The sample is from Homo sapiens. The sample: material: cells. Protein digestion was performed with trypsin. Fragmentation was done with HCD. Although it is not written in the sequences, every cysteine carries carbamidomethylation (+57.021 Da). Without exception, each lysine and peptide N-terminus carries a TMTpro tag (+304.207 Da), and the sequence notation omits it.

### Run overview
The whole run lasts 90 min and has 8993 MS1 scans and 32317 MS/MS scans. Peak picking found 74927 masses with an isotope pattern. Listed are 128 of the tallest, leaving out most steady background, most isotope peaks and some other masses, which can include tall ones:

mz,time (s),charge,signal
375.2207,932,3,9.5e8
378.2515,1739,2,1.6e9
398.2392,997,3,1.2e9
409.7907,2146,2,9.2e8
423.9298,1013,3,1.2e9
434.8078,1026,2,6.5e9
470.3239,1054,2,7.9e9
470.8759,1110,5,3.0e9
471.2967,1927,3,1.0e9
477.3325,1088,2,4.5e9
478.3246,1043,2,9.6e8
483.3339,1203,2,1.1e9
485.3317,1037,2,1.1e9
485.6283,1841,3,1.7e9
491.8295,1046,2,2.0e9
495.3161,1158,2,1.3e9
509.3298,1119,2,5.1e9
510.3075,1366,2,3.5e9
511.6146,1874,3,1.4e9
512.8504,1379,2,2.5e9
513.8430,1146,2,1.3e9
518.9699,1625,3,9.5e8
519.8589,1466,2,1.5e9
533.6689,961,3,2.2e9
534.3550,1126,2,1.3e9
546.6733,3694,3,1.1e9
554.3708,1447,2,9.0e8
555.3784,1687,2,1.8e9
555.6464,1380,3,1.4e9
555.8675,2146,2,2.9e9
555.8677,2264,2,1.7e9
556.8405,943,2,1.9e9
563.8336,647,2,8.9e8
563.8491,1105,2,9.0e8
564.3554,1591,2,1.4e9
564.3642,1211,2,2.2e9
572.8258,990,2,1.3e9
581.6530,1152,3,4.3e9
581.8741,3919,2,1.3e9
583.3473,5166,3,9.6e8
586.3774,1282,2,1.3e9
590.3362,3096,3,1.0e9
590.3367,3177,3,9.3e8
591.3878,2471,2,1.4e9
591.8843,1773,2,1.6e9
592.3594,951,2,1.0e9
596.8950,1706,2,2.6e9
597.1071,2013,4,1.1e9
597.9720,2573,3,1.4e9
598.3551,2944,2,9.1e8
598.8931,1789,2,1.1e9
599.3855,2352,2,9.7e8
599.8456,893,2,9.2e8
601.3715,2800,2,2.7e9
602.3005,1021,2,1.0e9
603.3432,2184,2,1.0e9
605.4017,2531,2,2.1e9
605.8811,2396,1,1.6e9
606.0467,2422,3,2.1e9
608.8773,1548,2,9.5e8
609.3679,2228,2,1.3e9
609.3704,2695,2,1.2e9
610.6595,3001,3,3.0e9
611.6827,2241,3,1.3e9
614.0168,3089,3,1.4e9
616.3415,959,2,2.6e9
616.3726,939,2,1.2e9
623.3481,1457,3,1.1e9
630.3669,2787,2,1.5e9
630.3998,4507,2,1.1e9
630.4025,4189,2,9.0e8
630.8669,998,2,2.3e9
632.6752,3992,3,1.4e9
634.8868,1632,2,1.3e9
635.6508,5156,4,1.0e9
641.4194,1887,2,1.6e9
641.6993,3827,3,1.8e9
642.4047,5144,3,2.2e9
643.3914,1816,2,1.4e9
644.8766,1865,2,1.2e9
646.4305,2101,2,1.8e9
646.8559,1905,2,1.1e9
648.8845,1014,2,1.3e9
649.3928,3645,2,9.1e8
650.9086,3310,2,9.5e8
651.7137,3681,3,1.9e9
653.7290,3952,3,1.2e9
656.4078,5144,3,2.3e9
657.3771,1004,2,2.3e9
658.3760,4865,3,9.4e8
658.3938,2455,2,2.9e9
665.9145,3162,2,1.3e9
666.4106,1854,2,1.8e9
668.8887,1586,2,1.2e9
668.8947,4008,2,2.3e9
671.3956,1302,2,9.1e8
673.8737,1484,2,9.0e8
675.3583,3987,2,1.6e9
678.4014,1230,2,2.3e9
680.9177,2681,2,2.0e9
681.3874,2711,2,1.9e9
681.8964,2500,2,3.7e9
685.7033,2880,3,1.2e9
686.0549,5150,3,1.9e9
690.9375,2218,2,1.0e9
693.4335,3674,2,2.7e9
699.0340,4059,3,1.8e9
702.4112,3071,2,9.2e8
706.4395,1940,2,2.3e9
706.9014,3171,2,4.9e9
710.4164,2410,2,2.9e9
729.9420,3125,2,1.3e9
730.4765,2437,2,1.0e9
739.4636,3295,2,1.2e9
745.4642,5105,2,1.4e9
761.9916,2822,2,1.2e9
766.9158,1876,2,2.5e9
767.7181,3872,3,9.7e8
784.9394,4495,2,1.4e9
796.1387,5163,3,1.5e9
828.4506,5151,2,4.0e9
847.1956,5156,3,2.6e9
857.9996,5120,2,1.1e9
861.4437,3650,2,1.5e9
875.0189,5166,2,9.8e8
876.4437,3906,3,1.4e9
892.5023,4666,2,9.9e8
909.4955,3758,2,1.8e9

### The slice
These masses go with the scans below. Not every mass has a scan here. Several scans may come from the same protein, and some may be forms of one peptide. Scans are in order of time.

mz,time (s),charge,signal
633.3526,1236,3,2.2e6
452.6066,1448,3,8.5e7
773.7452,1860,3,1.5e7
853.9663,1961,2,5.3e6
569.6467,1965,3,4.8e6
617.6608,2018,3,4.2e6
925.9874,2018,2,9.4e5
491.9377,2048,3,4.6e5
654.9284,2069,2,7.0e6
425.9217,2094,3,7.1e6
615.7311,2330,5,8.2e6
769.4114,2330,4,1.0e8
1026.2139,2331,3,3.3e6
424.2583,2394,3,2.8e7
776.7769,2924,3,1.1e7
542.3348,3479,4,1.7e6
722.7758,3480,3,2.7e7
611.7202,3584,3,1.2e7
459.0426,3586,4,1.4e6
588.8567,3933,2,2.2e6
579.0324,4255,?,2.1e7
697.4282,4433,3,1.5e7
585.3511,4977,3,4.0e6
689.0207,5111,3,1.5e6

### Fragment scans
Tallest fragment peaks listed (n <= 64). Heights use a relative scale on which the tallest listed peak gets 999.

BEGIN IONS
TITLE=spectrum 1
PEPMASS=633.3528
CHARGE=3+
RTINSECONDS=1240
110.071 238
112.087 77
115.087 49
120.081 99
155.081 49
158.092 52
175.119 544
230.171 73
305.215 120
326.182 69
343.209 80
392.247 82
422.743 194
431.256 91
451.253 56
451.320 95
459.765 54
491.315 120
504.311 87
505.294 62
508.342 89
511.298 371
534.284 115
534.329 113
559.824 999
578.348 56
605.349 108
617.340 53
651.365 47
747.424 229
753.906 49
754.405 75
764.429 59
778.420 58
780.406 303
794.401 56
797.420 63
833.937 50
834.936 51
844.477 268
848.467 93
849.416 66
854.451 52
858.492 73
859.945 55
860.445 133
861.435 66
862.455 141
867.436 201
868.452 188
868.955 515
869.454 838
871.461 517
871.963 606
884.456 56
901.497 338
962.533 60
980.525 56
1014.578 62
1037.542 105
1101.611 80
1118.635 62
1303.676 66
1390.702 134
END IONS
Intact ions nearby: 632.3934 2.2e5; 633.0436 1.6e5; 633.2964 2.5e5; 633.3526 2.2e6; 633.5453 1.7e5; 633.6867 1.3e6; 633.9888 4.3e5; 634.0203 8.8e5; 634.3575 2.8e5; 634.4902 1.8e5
Assignments:
- 175.119: y1
- 343.209: y3
- 511.298: y5
- 431.256: y8^2+
- 459.765: y9^2+
- 1118.635: y11
- 559.824: y11^2+
- 617.340: y12^2+
- 753.906: y15^2+
- 392.247: b1
- 491.315: b2
- 578.348: b3
- 780.406: b5
- 867.436: b6
- 980.525: b7
- 1037.542: b8
- 778.420: b13^2+
- 862.455: b15^2+
- 158.092: y1-NH3
- 326.182: y3-NH3
- 747.424: y7-NH3
- 844.477: y8-NH3
- 422.743: y8-NH3^2+
- 901.497: y9-NH3
- 451.253: y9-NH3^2+
- 1014.578: y10-NH3
- 1101.611: y11-NH3
- 1303.676: y13-NH3
- 1390.702: y14-NH3
- 849.416: b6-H2O
- 155.081: internal GP
- 112.087: Imm-R-NH3
- 305.215: cleaved tag
- 754.405: y15^2+ M+1
Putative peptide: SVSSDSLGPPRPAPAR
Est. probability: 99%
Source protein: Calmodulin-regulated spectrin-associated protein 3 (CAMSAP3, Q9P1Y5)

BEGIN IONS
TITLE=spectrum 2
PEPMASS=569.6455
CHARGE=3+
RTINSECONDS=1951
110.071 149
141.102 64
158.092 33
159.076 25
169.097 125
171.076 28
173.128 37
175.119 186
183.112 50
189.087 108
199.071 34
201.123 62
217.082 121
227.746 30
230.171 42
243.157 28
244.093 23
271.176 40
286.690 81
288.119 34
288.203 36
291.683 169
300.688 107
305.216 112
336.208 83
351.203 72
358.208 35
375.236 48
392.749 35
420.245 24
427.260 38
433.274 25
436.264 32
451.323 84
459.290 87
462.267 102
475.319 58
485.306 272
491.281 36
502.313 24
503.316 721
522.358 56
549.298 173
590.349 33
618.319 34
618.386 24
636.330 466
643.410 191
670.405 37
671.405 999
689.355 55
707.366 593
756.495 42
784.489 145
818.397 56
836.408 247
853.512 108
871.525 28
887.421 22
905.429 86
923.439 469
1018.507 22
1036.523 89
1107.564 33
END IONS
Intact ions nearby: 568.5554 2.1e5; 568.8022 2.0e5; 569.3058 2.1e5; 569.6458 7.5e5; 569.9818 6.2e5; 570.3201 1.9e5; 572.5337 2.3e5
Assignments:
- 175.119: y1
- 288.203: y2
- 375.236: y3
- 462.267: y4
- 549.298: y5
- 636.330: y6
- 707.366: y7
- 836.408: y8
- 923.439: y9
- 1036.523: y10
- 1107.564: y11
- 503.316: b2
- 671.405: b4
- 784.489: b5
- 871.525: b6
- 158.092: y1-NH3
- 271.176: y2-NH3
- 358.208: y3-NH3
- 618.319: y6-H2O
- 689.355: y7-H2O
- 818.397: y8-H2O
- 905.429: y9-H2O
- 1018.507: y10-H2O
- 485.306: b2-H2O
- 853.512: b6-H2O
- 475.319: a2
- 643.410: a4
- 756.495: a5
- 141.102: internal PA-CO
- 159.076: internal AS
- 169.097: internal PA
- 173.128: internal LS-CO
- 183.112: internal LS-H2O
- 189.087: internal SE-CO
- 199.071: internal SE-H2O
- 201.123: internal LS
- 217.082: internal SE
- 288.119: internal SEA
- 305.216: cleaved tag
Putative peptide: PTPALSEASSSSIR
Est. probability: 99%
Source protein: a variant or close relative of MICOS complex subunit MIC60 (IMMT, Q16891)

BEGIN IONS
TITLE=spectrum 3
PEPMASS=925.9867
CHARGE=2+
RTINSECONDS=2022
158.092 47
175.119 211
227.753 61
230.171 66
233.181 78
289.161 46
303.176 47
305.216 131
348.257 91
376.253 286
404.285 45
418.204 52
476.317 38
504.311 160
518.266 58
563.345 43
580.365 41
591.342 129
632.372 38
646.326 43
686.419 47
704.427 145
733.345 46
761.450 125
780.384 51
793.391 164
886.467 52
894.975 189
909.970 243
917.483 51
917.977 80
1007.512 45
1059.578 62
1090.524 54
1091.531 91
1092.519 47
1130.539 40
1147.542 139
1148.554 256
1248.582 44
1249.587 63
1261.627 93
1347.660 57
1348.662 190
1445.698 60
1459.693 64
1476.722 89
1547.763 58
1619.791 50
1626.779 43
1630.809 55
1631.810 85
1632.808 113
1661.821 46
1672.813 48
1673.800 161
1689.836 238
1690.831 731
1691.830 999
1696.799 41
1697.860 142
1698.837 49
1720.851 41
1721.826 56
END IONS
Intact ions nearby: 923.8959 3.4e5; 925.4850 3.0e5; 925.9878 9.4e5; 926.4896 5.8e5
Assignments:
- 175.119: y1
- 303.176: y2
- 518.266: y5
- 646.326: y6
- 793.391: y7
- 1090.524: y10
- 1147.542: y11
- 1347.660: y13
- 376.253: b1
- 504.311: b2
- 591.342: b3
- 704.427: b4
- 761.450: b5
- 158.092: y1-NH3
- 1130.539: y11-NH3
- 686.419: b4-H2O
- 348.257: a1
- 476.317: a2
- 563.345: a3
- 917.483: prec-NH3^2+
- 305.216: cleaved tag
- 917.977: prec-NH3^2+ M+1
Putative peptide: AQSLGPAEFQGASQR
Est. probability: 99%
Source protein: Serine/threonine-protein kinase PAK 6 (PAK6, Q9NQU5)

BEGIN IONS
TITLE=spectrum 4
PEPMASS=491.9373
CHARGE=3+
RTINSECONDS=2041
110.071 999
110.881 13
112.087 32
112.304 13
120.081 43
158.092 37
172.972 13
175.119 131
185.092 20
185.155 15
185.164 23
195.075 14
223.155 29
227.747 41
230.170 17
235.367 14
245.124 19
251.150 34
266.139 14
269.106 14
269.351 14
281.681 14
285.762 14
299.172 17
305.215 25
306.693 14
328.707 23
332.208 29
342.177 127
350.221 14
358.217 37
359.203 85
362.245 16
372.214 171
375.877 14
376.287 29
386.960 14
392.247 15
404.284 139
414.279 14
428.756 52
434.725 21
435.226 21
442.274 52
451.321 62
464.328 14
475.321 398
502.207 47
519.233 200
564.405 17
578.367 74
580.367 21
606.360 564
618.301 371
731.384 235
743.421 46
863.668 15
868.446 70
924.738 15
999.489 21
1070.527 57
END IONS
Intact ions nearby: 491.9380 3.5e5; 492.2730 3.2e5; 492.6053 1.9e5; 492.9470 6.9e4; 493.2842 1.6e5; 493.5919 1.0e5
Assignments:
- 175.119: y1
- 359.203: y3
- 519.233: y4
- 618.301: y5
- 731.384: y6
- 868.446: y7
- 434.725: y7^2+
- 999.489: y8
- 1070.527: y9
- 404.284: b1
- 475.321: b2
- 606.360: b3
- 743.421: b4
- 372.214: b4^2+
- 428.756: b5^2+
- 158.092: y1-NH3
- 245.124: y2-NH3
- 342.177: y3-NH3
- 502.207: y4-NH3
- 376.287: a1
- 578.367: a3
- 185.092: internal PS
- 223.155: internal HL-CO
- 251.150: internal HL
- 269.106: internal MH
- 350.221: internal HLV
- 110.071: Imm-H
- 112.087: Imm-R-NH3
- 305.215: cleaved tag
- 435.226: y7^2+ M+1
Putative peptide: VAMHLVCPSR
Est. probability: 99%
Source protein: Beta-1,4-glucuronyltransferase 1 (B4GAT1, O43505)

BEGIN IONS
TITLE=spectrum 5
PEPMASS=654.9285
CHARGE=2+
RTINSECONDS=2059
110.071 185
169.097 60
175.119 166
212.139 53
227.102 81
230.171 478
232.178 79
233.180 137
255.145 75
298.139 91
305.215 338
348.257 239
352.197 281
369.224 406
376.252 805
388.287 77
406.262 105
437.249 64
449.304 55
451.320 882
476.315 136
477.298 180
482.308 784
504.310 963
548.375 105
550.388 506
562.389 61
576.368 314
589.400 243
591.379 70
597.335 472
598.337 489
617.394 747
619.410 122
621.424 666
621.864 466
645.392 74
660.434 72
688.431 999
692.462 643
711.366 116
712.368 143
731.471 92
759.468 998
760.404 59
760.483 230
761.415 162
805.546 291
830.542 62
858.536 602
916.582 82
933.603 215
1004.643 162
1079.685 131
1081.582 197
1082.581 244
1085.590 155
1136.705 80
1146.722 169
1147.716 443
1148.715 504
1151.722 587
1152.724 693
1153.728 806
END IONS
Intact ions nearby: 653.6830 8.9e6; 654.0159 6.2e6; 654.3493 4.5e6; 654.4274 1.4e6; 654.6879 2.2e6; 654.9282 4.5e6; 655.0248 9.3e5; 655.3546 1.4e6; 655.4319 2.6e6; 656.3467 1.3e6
Assignments:
- 451.320: y1
- 550.388: y2
- 621.424: y3
- 692.462: y4
- 805.546: y5
- 933.603: y6
- 376.252: b1
- 504.310: b2
- 617.394: b3
- 688.431: b4
- 759.468: b5
- 858.536: b6
- 916.582: y6-NH3
- 348.257: a1
- 476.315: a2
- 589.400: a3
- 660.434: a4
- 731.471: a5
- 830.542: a6
- 305.215: cleaved tag
Putative peptide: AQLAAVK
Est. probability: 99%
Source protein: HEAT repeat-containing protein 5A (HEATR5A, Q86XA9)

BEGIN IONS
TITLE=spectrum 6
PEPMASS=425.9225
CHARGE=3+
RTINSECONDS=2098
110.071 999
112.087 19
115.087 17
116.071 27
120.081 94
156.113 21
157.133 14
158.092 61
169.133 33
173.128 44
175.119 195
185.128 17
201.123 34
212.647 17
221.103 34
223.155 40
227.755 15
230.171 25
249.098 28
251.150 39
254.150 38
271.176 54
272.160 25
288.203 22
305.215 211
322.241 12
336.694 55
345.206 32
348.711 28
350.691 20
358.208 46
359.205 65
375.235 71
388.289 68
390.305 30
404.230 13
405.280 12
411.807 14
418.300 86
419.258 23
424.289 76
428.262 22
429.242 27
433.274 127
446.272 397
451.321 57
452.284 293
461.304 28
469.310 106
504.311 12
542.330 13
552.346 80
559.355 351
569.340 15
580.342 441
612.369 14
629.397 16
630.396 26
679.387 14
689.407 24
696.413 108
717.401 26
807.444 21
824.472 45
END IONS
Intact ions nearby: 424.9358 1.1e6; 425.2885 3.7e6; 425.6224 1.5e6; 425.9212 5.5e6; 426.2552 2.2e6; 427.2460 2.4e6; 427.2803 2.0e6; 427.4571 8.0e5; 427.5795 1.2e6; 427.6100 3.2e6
Assignments:
- 175.119: y1
- 288.203: y2
- 375.235: y3
- 446.272: y4
- 559.355: y5
- 696.413: y6
- 348.711: y6^2+
- 824.472: y7
- 452.284: b1
- 580.342: b2
- 717.401: b3
- 359.205: b3^2+
- 158.092: y1-NH3
- 271.176: y2-NH3
- 358.208: y3-NH3
- 428.262: y4-H2O
- 429.242: y4-NH3
- 542.330: y5-NH3
- 679.387: y6-NH3
- 807.444: y7-NH3
- 404.230: y7-NH3^2+
- 350.691: b3-NH3^2+
- 424.289: a1
- 552.346: a2
- 689.407: a3
- 157.133: internal LA-CO
- 173.128: internal SL-CO
- 185.128: internal LA
- 201.123: internal SL
- 223.155: internal HL-CO
- 251.150: internal HL
- 254.150: internal LAS-H2O
- 272.160: internal LAS
- 110.071: Imm-H
- 112.087: Imm-R-NH3
- 120.081: Imm-F
- 305.215: cleaved tag
Putative peptide: FQHLASLR
Est. probability: 99%
Source protein: Leucine-rich repeat-containing protein 14 (LRRC14, Q15048)

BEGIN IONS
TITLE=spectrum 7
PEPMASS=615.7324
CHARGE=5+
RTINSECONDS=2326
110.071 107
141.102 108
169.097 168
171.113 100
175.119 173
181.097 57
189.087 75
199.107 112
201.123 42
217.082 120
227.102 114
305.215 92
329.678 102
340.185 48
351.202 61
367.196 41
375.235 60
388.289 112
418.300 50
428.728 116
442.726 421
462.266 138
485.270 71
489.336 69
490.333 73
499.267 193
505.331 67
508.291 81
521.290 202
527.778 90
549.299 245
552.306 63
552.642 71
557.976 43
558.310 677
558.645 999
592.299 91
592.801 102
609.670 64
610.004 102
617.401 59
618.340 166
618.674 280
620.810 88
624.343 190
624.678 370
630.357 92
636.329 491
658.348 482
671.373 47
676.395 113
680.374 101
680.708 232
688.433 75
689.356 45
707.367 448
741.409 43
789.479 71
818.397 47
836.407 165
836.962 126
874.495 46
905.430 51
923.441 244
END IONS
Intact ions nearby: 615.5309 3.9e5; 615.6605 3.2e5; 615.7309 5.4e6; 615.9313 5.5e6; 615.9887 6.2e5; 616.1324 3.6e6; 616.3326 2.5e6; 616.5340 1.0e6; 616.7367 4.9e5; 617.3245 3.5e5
Against scan 2, the neutral mass is about 1367.71 Da heavier. Shared peaks include scan 2's y1, y3, y4, y5, y6, y7, y8 and y9.
Assignments:
- 175.119: y1
- 375.235: y3
- 462.266: y4
- 549.299: y5
- 636.329: y6
- 707.367: y7
- 836.407: y8
- 923.441: y9
- 521.290: b2
- 658.348: b3
- 329.678: b3^2+
- 442.726: b5^2+
- 499.267: b6^2+
- 527.778: b7^2+
- 592.299: b8^2+
- 620.810: b9^2+
- 836.962: b10^2+
- 558.310: b10^3+
- 624.343: b12^3+
- 680.374: b14^3+
- 689.356: y7-H2O
- 818.397: y8-H2O
- 905.430: y9-H2O
- 630.357: a3
- 141.102: internal PA-CO
- 169.097: internal PA
- 171.113: internal IG
- 181.097: internal PT-H2O
- 189.087: internal SE-CO
- 199.107: internal PT
- 201.123: internal LS
- 217.082: internal SE
- 227.102: internal PE
- 340.185: internal PEI
- 367.196: internal PTPA
- 490.333: internal GK
- 676.395: internal GEGK
- 688.433: internal GKPT
- 110.071: Imm-H
- 305.215: cleaved tag
- 558.645: b10^3+ M+1
- 592.801: b8^2+ M+1
- 624.678: b12^3+ M+1
- 680.708: b14^3+ M+1
Putative peptide: TDHPEIGEGKPTPALSEASSSSIR
Est. probability: 99%
Source protein: a variant or close relative of MICOS complex subunit MIC60 (IMMT, Q16891)

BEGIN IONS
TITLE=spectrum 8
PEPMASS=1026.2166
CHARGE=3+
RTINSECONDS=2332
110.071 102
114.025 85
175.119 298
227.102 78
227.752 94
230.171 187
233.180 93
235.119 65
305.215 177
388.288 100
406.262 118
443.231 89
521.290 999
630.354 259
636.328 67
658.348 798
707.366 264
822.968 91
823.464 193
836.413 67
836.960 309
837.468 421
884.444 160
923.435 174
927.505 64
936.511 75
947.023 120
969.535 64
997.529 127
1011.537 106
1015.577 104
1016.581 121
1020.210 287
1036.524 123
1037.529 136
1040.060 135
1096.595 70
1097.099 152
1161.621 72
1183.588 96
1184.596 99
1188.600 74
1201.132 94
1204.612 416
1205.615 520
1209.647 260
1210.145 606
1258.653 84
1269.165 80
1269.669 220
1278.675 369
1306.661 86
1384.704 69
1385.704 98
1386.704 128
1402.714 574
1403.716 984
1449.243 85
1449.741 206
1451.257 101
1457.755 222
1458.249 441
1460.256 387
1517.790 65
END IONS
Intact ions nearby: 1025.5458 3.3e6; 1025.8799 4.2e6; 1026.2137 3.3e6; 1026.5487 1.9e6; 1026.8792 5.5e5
Assignments:
- 175.119: y1
- 636.328: y6
- 707.366: y7
- 836.413: y8
- 923.435: y9
- 1036.524: y10
- 1204.612: y12
- 1402.714: y14
- 406.262: b1
- 521.290: b2
- 658.348: b3
- 884.444: b5
- 997.529: b6
- 1183.588: b8
- 836.960: b10^2+
- 1384.704: y14-H2O
- 1385.704: y14-NH3
- 1269.165: y22-NH3^2+
- 927.505: b12-NH3^2+
- 1011.537: b14-NH3^2+
- 630.354: a3
- 969.535: a6
- 227.102: internal PE
- 235.119: internal HP
- 110.071: Imm-H
- 305.215: cleaved tag
- 837.468: b10^2+ M+1
- 1037.529: y10 M+1
- 1184.596: b8 M+1
- 1205.615: y12 M+1
- 1269.669: y22-NH3^2+ M+1
- 1386.704: y14-NH3 M+1
- 1403.716: y14 M+1
Putative peptide: TDHPEIGEGKPTPALSEASSSSIR with an M+2 precursor
Est. probability: 99%
Source protein: a variant or close relative of MICOS complex subunit MIC60 (IMMT, Q16891)

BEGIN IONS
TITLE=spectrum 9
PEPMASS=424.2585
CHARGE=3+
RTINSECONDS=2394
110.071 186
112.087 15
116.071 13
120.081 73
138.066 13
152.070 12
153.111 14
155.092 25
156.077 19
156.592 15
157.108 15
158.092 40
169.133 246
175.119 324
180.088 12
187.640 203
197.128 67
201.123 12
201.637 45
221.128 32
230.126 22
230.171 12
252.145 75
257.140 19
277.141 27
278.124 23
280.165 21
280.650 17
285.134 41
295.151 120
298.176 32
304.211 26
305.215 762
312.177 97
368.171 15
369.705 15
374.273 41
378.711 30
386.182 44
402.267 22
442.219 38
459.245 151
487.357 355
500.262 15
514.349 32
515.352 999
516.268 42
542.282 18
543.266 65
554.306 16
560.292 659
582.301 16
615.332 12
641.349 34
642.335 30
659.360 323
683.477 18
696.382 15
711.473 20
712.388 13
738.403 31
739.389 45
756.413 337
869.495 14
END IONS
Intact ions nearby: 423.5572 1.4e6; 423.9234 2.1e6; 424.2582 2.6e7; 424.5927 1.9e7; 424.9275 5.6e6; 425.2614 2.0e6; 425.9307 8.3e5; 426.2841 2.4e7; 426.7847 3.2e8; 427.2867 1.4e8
Assignments:
- 175.119: y1
- 312.177: y2
- 156.592: y2^2+
- 459.245: y3
- 230.126: y3^2+
- 560.292: y4
- 280.650: y4^2+
- 659.360: y5
- 756.413: y6
- 378.711: y6^2+
- 869.495: y7
- 402.267: b1
- 515.352: b2
- 711.473: b4
- 157.108: y1-H2O
- 158.092: y1-NH3
- 295.151: y2-NH3
- 442.219: y3-NH3
- 542.282: y4-H2O
- 543.266: y4-NH3
- 641.349: y5-H2O
- 642.335: y5-NH3
- 738.403: y6-H2O
- 739.389: y6-NH3
- 369.705: y6-H2O^2+
- 374.273: a1
- 487.357: a2
- 683.477: a4
- 169.133: internal PV-CO
- 197.128: internal PV
- 201.123: internal VT
- 257.140: internal FH-CO
- 280.165: internal PVT-H2O
- 285.134: internal FH
- 298.176: internal PVT
- 368.171: internal TFH-H2O
- 386.182: internal TFH
- 582.301: internal PVTFH
- 110.071: Imm-H
- 112.087: Imm-R-NH3
- 120.081: Imm-F
- 305.215: cleaved tag
Putative peptide: PLPVTFHR
Est. probability: 99%
Source protein: Copper homeostasis protein cutC homolog (CUTC, Q9NTM9)

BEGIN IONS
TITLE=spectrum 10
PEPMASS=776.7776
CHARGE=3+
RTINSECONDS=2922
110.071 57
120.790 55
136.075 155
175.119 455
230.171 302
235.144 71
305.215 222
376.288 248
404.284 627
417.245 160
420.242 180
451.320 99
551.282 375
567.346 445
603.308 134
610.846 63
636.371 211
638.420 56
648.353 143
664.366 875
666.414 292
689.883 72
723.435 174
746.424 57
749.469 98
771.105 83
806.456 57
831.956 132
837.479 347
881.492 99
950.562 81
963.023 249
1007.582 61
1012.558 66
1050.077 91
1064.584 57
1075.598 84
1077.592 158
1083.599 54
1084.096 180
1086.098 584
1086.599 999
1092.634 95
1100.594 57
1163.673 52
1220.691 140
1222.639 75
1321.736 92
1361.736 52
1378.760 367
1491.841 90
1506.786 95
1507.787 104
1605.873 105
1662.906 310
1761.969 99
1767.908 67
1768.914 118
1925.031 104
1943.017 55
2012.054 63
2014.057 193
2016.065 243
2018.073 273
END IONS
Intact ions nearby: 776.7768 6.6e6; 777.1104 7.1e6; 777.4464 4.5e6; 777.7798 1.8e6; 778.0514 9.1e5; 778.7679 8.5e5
Assignments:
- 175.119: y1
- 417.245: y3
- 603.308: y5
- 1092.634: y7
- 1163.673: y8
- 1220.691: y9
- 610.846: y9^2+
- 1321.736: y10
- 1378.760: y11
- 689.883: y11^2+
- 1491.841: y12
- 746.424: y12^2+
- 1605.873: y13
- 1662.906: y14
- 831.956: y14^2+
- 1761.969: y15
- 881.492: y15^2+
- 1925.031: y16
- 963.023: y16^2+
- 404.284: b1
- 567.346: b2
- 666.414: b3
- 723.435: b4
- 837.479: b5
- 950.562: b6
- 1007.582: b7
- 1075.598: y7-NH3
- 1361.736: y11-NH3
- 376.288: a1
- 638.420: a3
- 771.105: prec-NH3^3+
- 136.075: Imm-Y
- 305.215: cleaved tag
Putative peptide: VYVGNLGTGAGKGELER
Est. probability: 99%
Source protein: Serine/arginine-rich splicing factor 7 (SRSF7, Q16629)

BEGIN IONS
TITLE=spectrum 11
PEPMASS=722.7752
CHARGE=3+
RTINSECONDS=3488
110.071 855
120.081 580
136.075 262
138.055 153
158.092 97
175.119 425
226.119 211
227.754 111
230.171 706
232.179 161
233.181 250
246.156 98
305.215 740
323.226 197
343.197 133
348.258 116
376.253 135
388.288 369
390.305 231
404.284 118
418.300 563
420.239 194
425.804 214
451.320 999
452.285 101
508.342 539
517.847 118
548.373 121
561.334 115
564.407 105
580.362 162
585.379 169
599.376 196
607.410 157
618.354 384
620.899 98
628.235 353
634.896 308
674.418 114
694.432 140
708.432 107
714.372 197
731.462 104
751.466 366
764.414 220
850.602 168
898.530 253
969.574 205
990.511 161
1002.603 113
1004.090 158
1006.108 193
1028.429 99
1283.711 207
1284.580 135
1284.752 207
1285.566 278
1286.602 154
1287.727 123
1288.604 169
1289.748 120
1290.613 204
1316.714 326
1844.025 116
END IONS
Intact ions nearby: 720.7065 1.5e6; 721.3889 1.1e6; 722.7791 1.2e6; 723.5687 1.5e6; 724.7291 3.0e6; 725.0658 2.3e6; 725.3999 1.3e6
Assignments:
- 451.320: y1
- 508.342: y2
- 607.410: y3
- 751.466: y5
- 898.530: y6
- 969.574: y7
- 1316.714: y10
- 418.300: b1
- 850.602: b2
- 425.804: b2^2+
- 517.847: b4^2+
- 599.376: b5^2+
- 634.896: b6^2+
- 708.432: b7^2+
- 390.305: a1
- 120.081: Imm-F
- 136.075: Imm-Y
- 305.215: cleaved tag
Putative peptide: LKPSYAFGSVGK
Est. probability: 99%
Source protein: Peptidyl-prolyl cis-trans isomerase FKBP4 (FKBP4, Q02790)

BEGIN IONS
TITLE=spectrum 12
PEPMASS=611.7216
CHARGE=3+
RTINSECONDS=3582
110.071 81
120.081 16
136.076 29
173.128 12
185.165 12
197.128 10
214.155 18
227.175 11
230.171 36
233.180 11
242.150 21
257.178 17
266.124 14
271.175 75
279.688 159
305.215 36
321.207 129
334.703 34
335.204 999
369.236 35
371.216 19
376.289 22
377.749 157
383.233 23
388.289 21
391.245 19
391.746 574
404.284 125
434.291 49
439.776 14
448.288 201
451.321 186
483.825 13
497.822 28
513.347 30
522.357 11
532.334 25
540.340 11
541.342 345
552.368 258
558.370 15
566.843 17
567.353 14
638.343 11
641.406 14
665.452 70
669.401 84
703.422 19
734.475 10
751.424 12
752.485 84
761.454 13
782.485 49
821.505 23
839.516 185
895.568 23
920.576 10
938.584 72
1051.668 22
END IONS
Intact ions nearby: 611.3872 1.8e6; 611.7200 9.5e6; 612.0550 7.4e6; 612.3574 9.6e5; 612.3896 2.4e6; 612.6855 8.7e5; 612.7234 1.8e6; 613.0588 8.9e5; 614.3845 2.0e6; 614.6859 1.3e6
Assignments:
- 451.321: y1
- 552.368: y2
- 665.452: y3
- 752.485: y4
- 839.516: y5
- 938.584: y6
- 1051.668: y7
- 404.284: b1
- 541.342: b2
- 271.175: b2^2+
- 669.401: b3
- 335.204: b3^2+
- 782.485: b4
- 391.746: b4^2+
- 895.568: b5
- 448.288: b5^2+
- 497.822: b6^2+
- 434.291: y1-NH3
- 734.475: y4-H2O
- 821.505: y5-H2O
- 920.576: y6-H2O
- 383.233: b4-NH3^2+
- 439.776: b5-NH3^2+
- 532.334: b7-H2O^2+
- 376.289: a1
- 513.347: a2
- 214.155: internal QL-CO
- 227.175: internal LL
- 242.150: internal QL
- 266.124: internal HQ
- 110.071: Imm-H
- 305.215: cleaved tag
Putative peptide: VHQLLVSSLTK
Est. probability: 99%
Source protein: HEAT repeat-containing protein 5A (HEATR5A, Q86XA9)

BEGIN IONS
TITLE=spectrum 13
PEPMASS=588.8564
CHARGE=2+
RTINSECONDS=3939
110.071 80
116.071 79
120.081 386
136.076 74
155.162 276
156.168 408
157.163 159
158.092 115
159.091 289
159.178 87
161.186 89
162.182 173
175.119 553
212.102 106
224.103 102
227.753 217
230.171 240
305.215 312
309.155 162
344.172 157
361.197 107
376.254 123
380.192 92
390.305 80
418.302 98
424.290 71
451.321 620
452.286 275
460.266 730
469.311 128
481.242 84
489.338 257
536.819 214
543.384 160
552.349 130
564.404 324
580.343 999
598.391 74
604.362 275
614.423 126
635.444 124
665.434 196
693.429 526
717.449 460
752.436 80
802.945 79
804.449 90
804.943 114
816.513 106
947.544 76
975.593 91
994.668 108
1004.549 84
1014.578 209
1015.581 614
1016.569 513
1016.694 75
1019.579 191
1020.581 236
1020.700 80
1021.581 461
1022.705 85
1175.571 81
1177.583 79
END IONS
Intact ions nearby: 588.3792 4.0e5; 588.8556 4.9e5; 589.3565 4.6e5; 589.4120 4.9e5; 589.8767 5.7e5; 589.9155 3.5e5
Assignments: -
Putative peptide: unidentified

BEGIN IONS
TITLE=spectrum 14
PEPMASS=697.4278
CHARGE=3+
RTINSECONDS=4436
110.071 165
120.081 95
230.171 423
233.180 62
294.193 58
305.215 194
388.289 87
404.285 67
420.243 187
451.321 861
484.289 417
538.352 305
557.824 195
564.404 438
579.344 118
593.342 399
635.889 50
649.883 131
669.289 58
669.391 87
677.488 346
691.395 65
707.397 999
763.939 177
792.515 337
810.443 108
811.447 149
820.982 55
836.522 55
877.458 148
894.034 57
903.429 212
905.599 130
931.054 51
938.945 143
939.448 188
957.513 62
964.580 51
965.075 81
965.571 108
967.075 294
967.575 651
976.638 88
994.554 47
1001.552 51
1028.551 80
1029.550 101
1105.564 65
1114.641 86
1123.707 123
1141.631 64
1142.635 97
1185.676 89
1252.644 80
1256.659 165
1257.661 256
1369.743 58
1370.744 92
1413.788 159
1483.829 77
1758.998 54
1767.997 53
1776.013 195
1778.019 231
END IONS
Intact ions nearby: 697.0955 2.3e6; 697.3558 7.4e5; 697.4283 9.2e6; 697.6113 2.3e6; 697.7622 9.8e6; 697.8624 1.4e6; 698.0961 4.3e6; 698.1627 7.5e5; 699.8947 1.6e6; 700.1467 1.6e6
Assignments:
- 451.321: y1
- 564.404: y2
- 677.488: y3
- 792.515: y4
- 905.599: y5
- 976.638: y6
- 1123.707: y7
- 420.243: b1
- 967.575: b3
- 484.289: b3^2+
- 1114.641: b4
- 557.824: b4^2+
- 1185.676: b5
- 593.342: b5^2+
- 649.883: b6^2+
- 1413.788: b7
- 707.397: b7^2+
- 763.939: b8^2+
- 120.081: Imm-F
- 305.215: cleaved tag
Putative peptide: DKDFAIDIIK
Est. probability: 99%
Source protein: Inorganic pyrophosphatase (PPA1, Q15181)

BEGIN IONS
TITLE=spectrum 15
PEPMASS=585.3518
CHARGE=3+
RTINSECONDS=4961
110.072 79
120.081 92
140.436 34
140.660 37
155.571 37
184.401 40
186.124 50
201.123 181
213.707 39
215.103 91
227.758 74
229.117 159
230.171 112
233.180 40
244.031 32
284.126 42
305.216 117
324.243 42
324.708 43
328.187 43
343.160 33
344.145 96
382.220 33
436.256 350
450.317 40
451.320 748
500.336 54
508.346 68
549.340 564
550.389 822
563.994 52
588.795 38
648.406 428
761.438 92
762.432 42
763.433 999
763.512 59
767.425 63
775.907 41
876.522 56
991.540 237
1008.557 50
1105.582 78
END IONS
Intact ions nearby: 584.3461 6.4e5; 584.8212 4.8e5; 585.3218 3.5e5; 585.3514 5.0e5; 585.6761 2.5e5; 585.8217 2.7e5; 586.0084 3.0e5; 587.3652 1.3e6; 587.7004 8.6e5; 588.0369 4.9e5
Assignments:
- 451.320: y1
- 550.389: y2
- 763.512: y4
- 436.256: b1
- 549.340: b2
- 648.406: b3
- 763.433: b4
- 876.522: b5
- 991.540: b6
- 1105.582: b7
- 201.123: internal DL-CO
- 215.103: internal VD
- 229.117: internal DL
- 328.187: internal IVD
- 343.160: internal LDN
- 344.145: internal DLD
- 305.216: cleaved tag
Putative peptide: MIVDLDNVVK
Est. probability: 99%
Source protein: MICOS complex subunit MIC60 (IMMT, Q16891)

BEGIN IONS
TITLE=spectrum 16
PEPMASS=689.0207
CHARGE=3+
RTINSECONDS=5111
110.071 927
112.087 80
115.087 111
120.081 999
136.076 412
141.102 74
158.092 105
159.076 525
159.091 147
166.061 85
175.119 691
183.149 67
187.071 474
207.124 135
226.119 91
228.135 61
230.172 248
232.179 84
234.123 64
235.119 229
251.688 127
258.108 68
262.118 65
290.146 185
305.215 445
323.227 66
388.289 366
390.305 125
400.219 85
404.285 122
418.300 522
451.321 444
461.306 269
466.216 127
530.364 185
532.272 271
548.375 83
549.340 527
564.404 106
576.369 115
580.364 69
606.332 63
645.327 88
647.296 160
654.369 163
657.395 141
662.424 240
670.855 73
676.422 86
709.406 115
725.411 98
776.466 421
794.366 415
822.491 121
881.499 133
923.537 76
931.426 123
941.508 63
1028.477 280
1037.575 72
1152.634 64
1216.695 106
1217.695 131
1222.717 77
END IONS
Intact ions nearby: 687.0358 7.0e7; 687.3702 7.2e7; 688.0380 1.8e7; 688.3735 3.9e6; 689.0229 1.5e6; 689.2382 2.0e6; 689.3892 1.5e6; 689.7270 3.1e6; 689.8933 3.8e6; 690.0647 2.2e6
Assignments:
- 175.119: y1
- 290.146: y2
- 532.272: y4
- 647.296: y5
- 794.366: y6
- 931.426: y7
- 466.216: y7^2+
- 1028.477: y8
- 418.300: b1
- 549.340: b2
- 662.424: b3
- 776.466: b4
- 923.537: b5
- 1037.575: b6
- 158.092: y1-NH3
- 390.305: a1
- 207.124: internal PH-CO
- 228.135: internal IN
- 234.123: internal NF-CO
- 235.119: internal PH
- 262.118: internal NF
- 110.071: Imm-H
- 112.087: Imm-R-NH3
- 120.081: Imm-F
- 305.215: cleaved tag
Putative peptide: IMINFNPHFDLEDR
Est. probability: 99%
Source protein: Neuropilin-1 (NRP1, O14786)

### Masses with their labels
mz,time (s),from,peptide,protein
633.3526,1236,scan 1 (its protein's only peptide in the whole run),SVSSDSLGPPRPAPAR,CAMSAP3 (rests on one peptide)
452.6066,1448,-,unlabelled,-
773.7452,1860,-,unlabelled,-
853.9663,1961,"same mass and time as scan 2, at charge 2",PTPALSEASSSSIR,a variant or close relative of IMMT
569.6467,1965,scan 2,PTPALSEASSSSIR,a variant or close relative of IMMT
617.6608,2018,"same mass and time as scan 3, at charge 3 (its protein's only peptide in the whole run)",AQSLGPAEFQGASQR,PAK6 (rests on one peptide)
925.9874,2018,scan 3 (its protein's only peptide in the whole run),AQSLGPAEFQGASQR,PAK6 (rests on one peptide)
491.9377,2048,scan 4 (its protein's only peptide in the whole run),VAMHLVCPSR,B4GAT1 (rests on one peptide)
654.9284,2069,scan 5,AQLAAVK,HEATR5A
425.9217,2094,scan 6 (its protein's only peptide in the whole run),FQHLASLR,LRRC14 (rests on one peptide)
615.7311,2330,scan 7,TDHPEIGEGKPTPALSEASSSSIR,a variant or close relative of IMMT
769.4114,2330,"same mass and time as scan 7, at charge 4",TDHPEIGEGKPTPALSEASSSSIR,a variant or close relative of IMMT
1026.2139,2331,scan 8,TDHPEIGEGKPTPALSEASSSSIR with an M+2 precursor,a variant or close relative of IMMT
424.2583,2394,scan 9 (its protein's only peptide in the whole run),PLPVTFHR,CUTC (rests on one peptide)
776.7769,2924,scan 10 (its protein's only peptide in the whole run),VYVGNLGTGAGKGELER,SRSF7 (rests on one peptide)
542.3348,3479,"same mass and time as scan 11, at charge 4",LKPSYAFGSVGK,FKBP4
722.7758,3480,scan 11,LKPSYAFGSVGK,FKBP4
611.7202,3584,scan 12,VHQLLVSSLTK,HEATR5A
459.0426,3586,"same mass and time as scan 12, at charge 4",VHQLLVSSLTK,HEATR5A
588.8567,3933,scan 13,unlabelled,-
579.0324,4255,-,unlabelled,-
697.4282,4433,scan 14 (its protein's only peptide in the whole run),DKDFAIDIIK,PPA1 (rests on one peptide)
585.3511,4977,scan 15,MIVDLDNVVK,IMMT
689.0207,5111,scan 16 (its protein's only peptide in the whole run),IMINFNPHFDLEDR,NRP1 (rests on one peptide)

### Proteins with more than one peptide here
- Scans 2, 7, 8 and 15: 3 peptides of MICOS complex subunit MIC60 (IMMT, Q16891) or of its close relatives.
- Scans 5 and 12: 2 peptides of HEAT repeat-containing protein 5A (HEATR5A, Q86XA9). These scans cover residues 371-377 and 1360-1370 of its 2040 residues.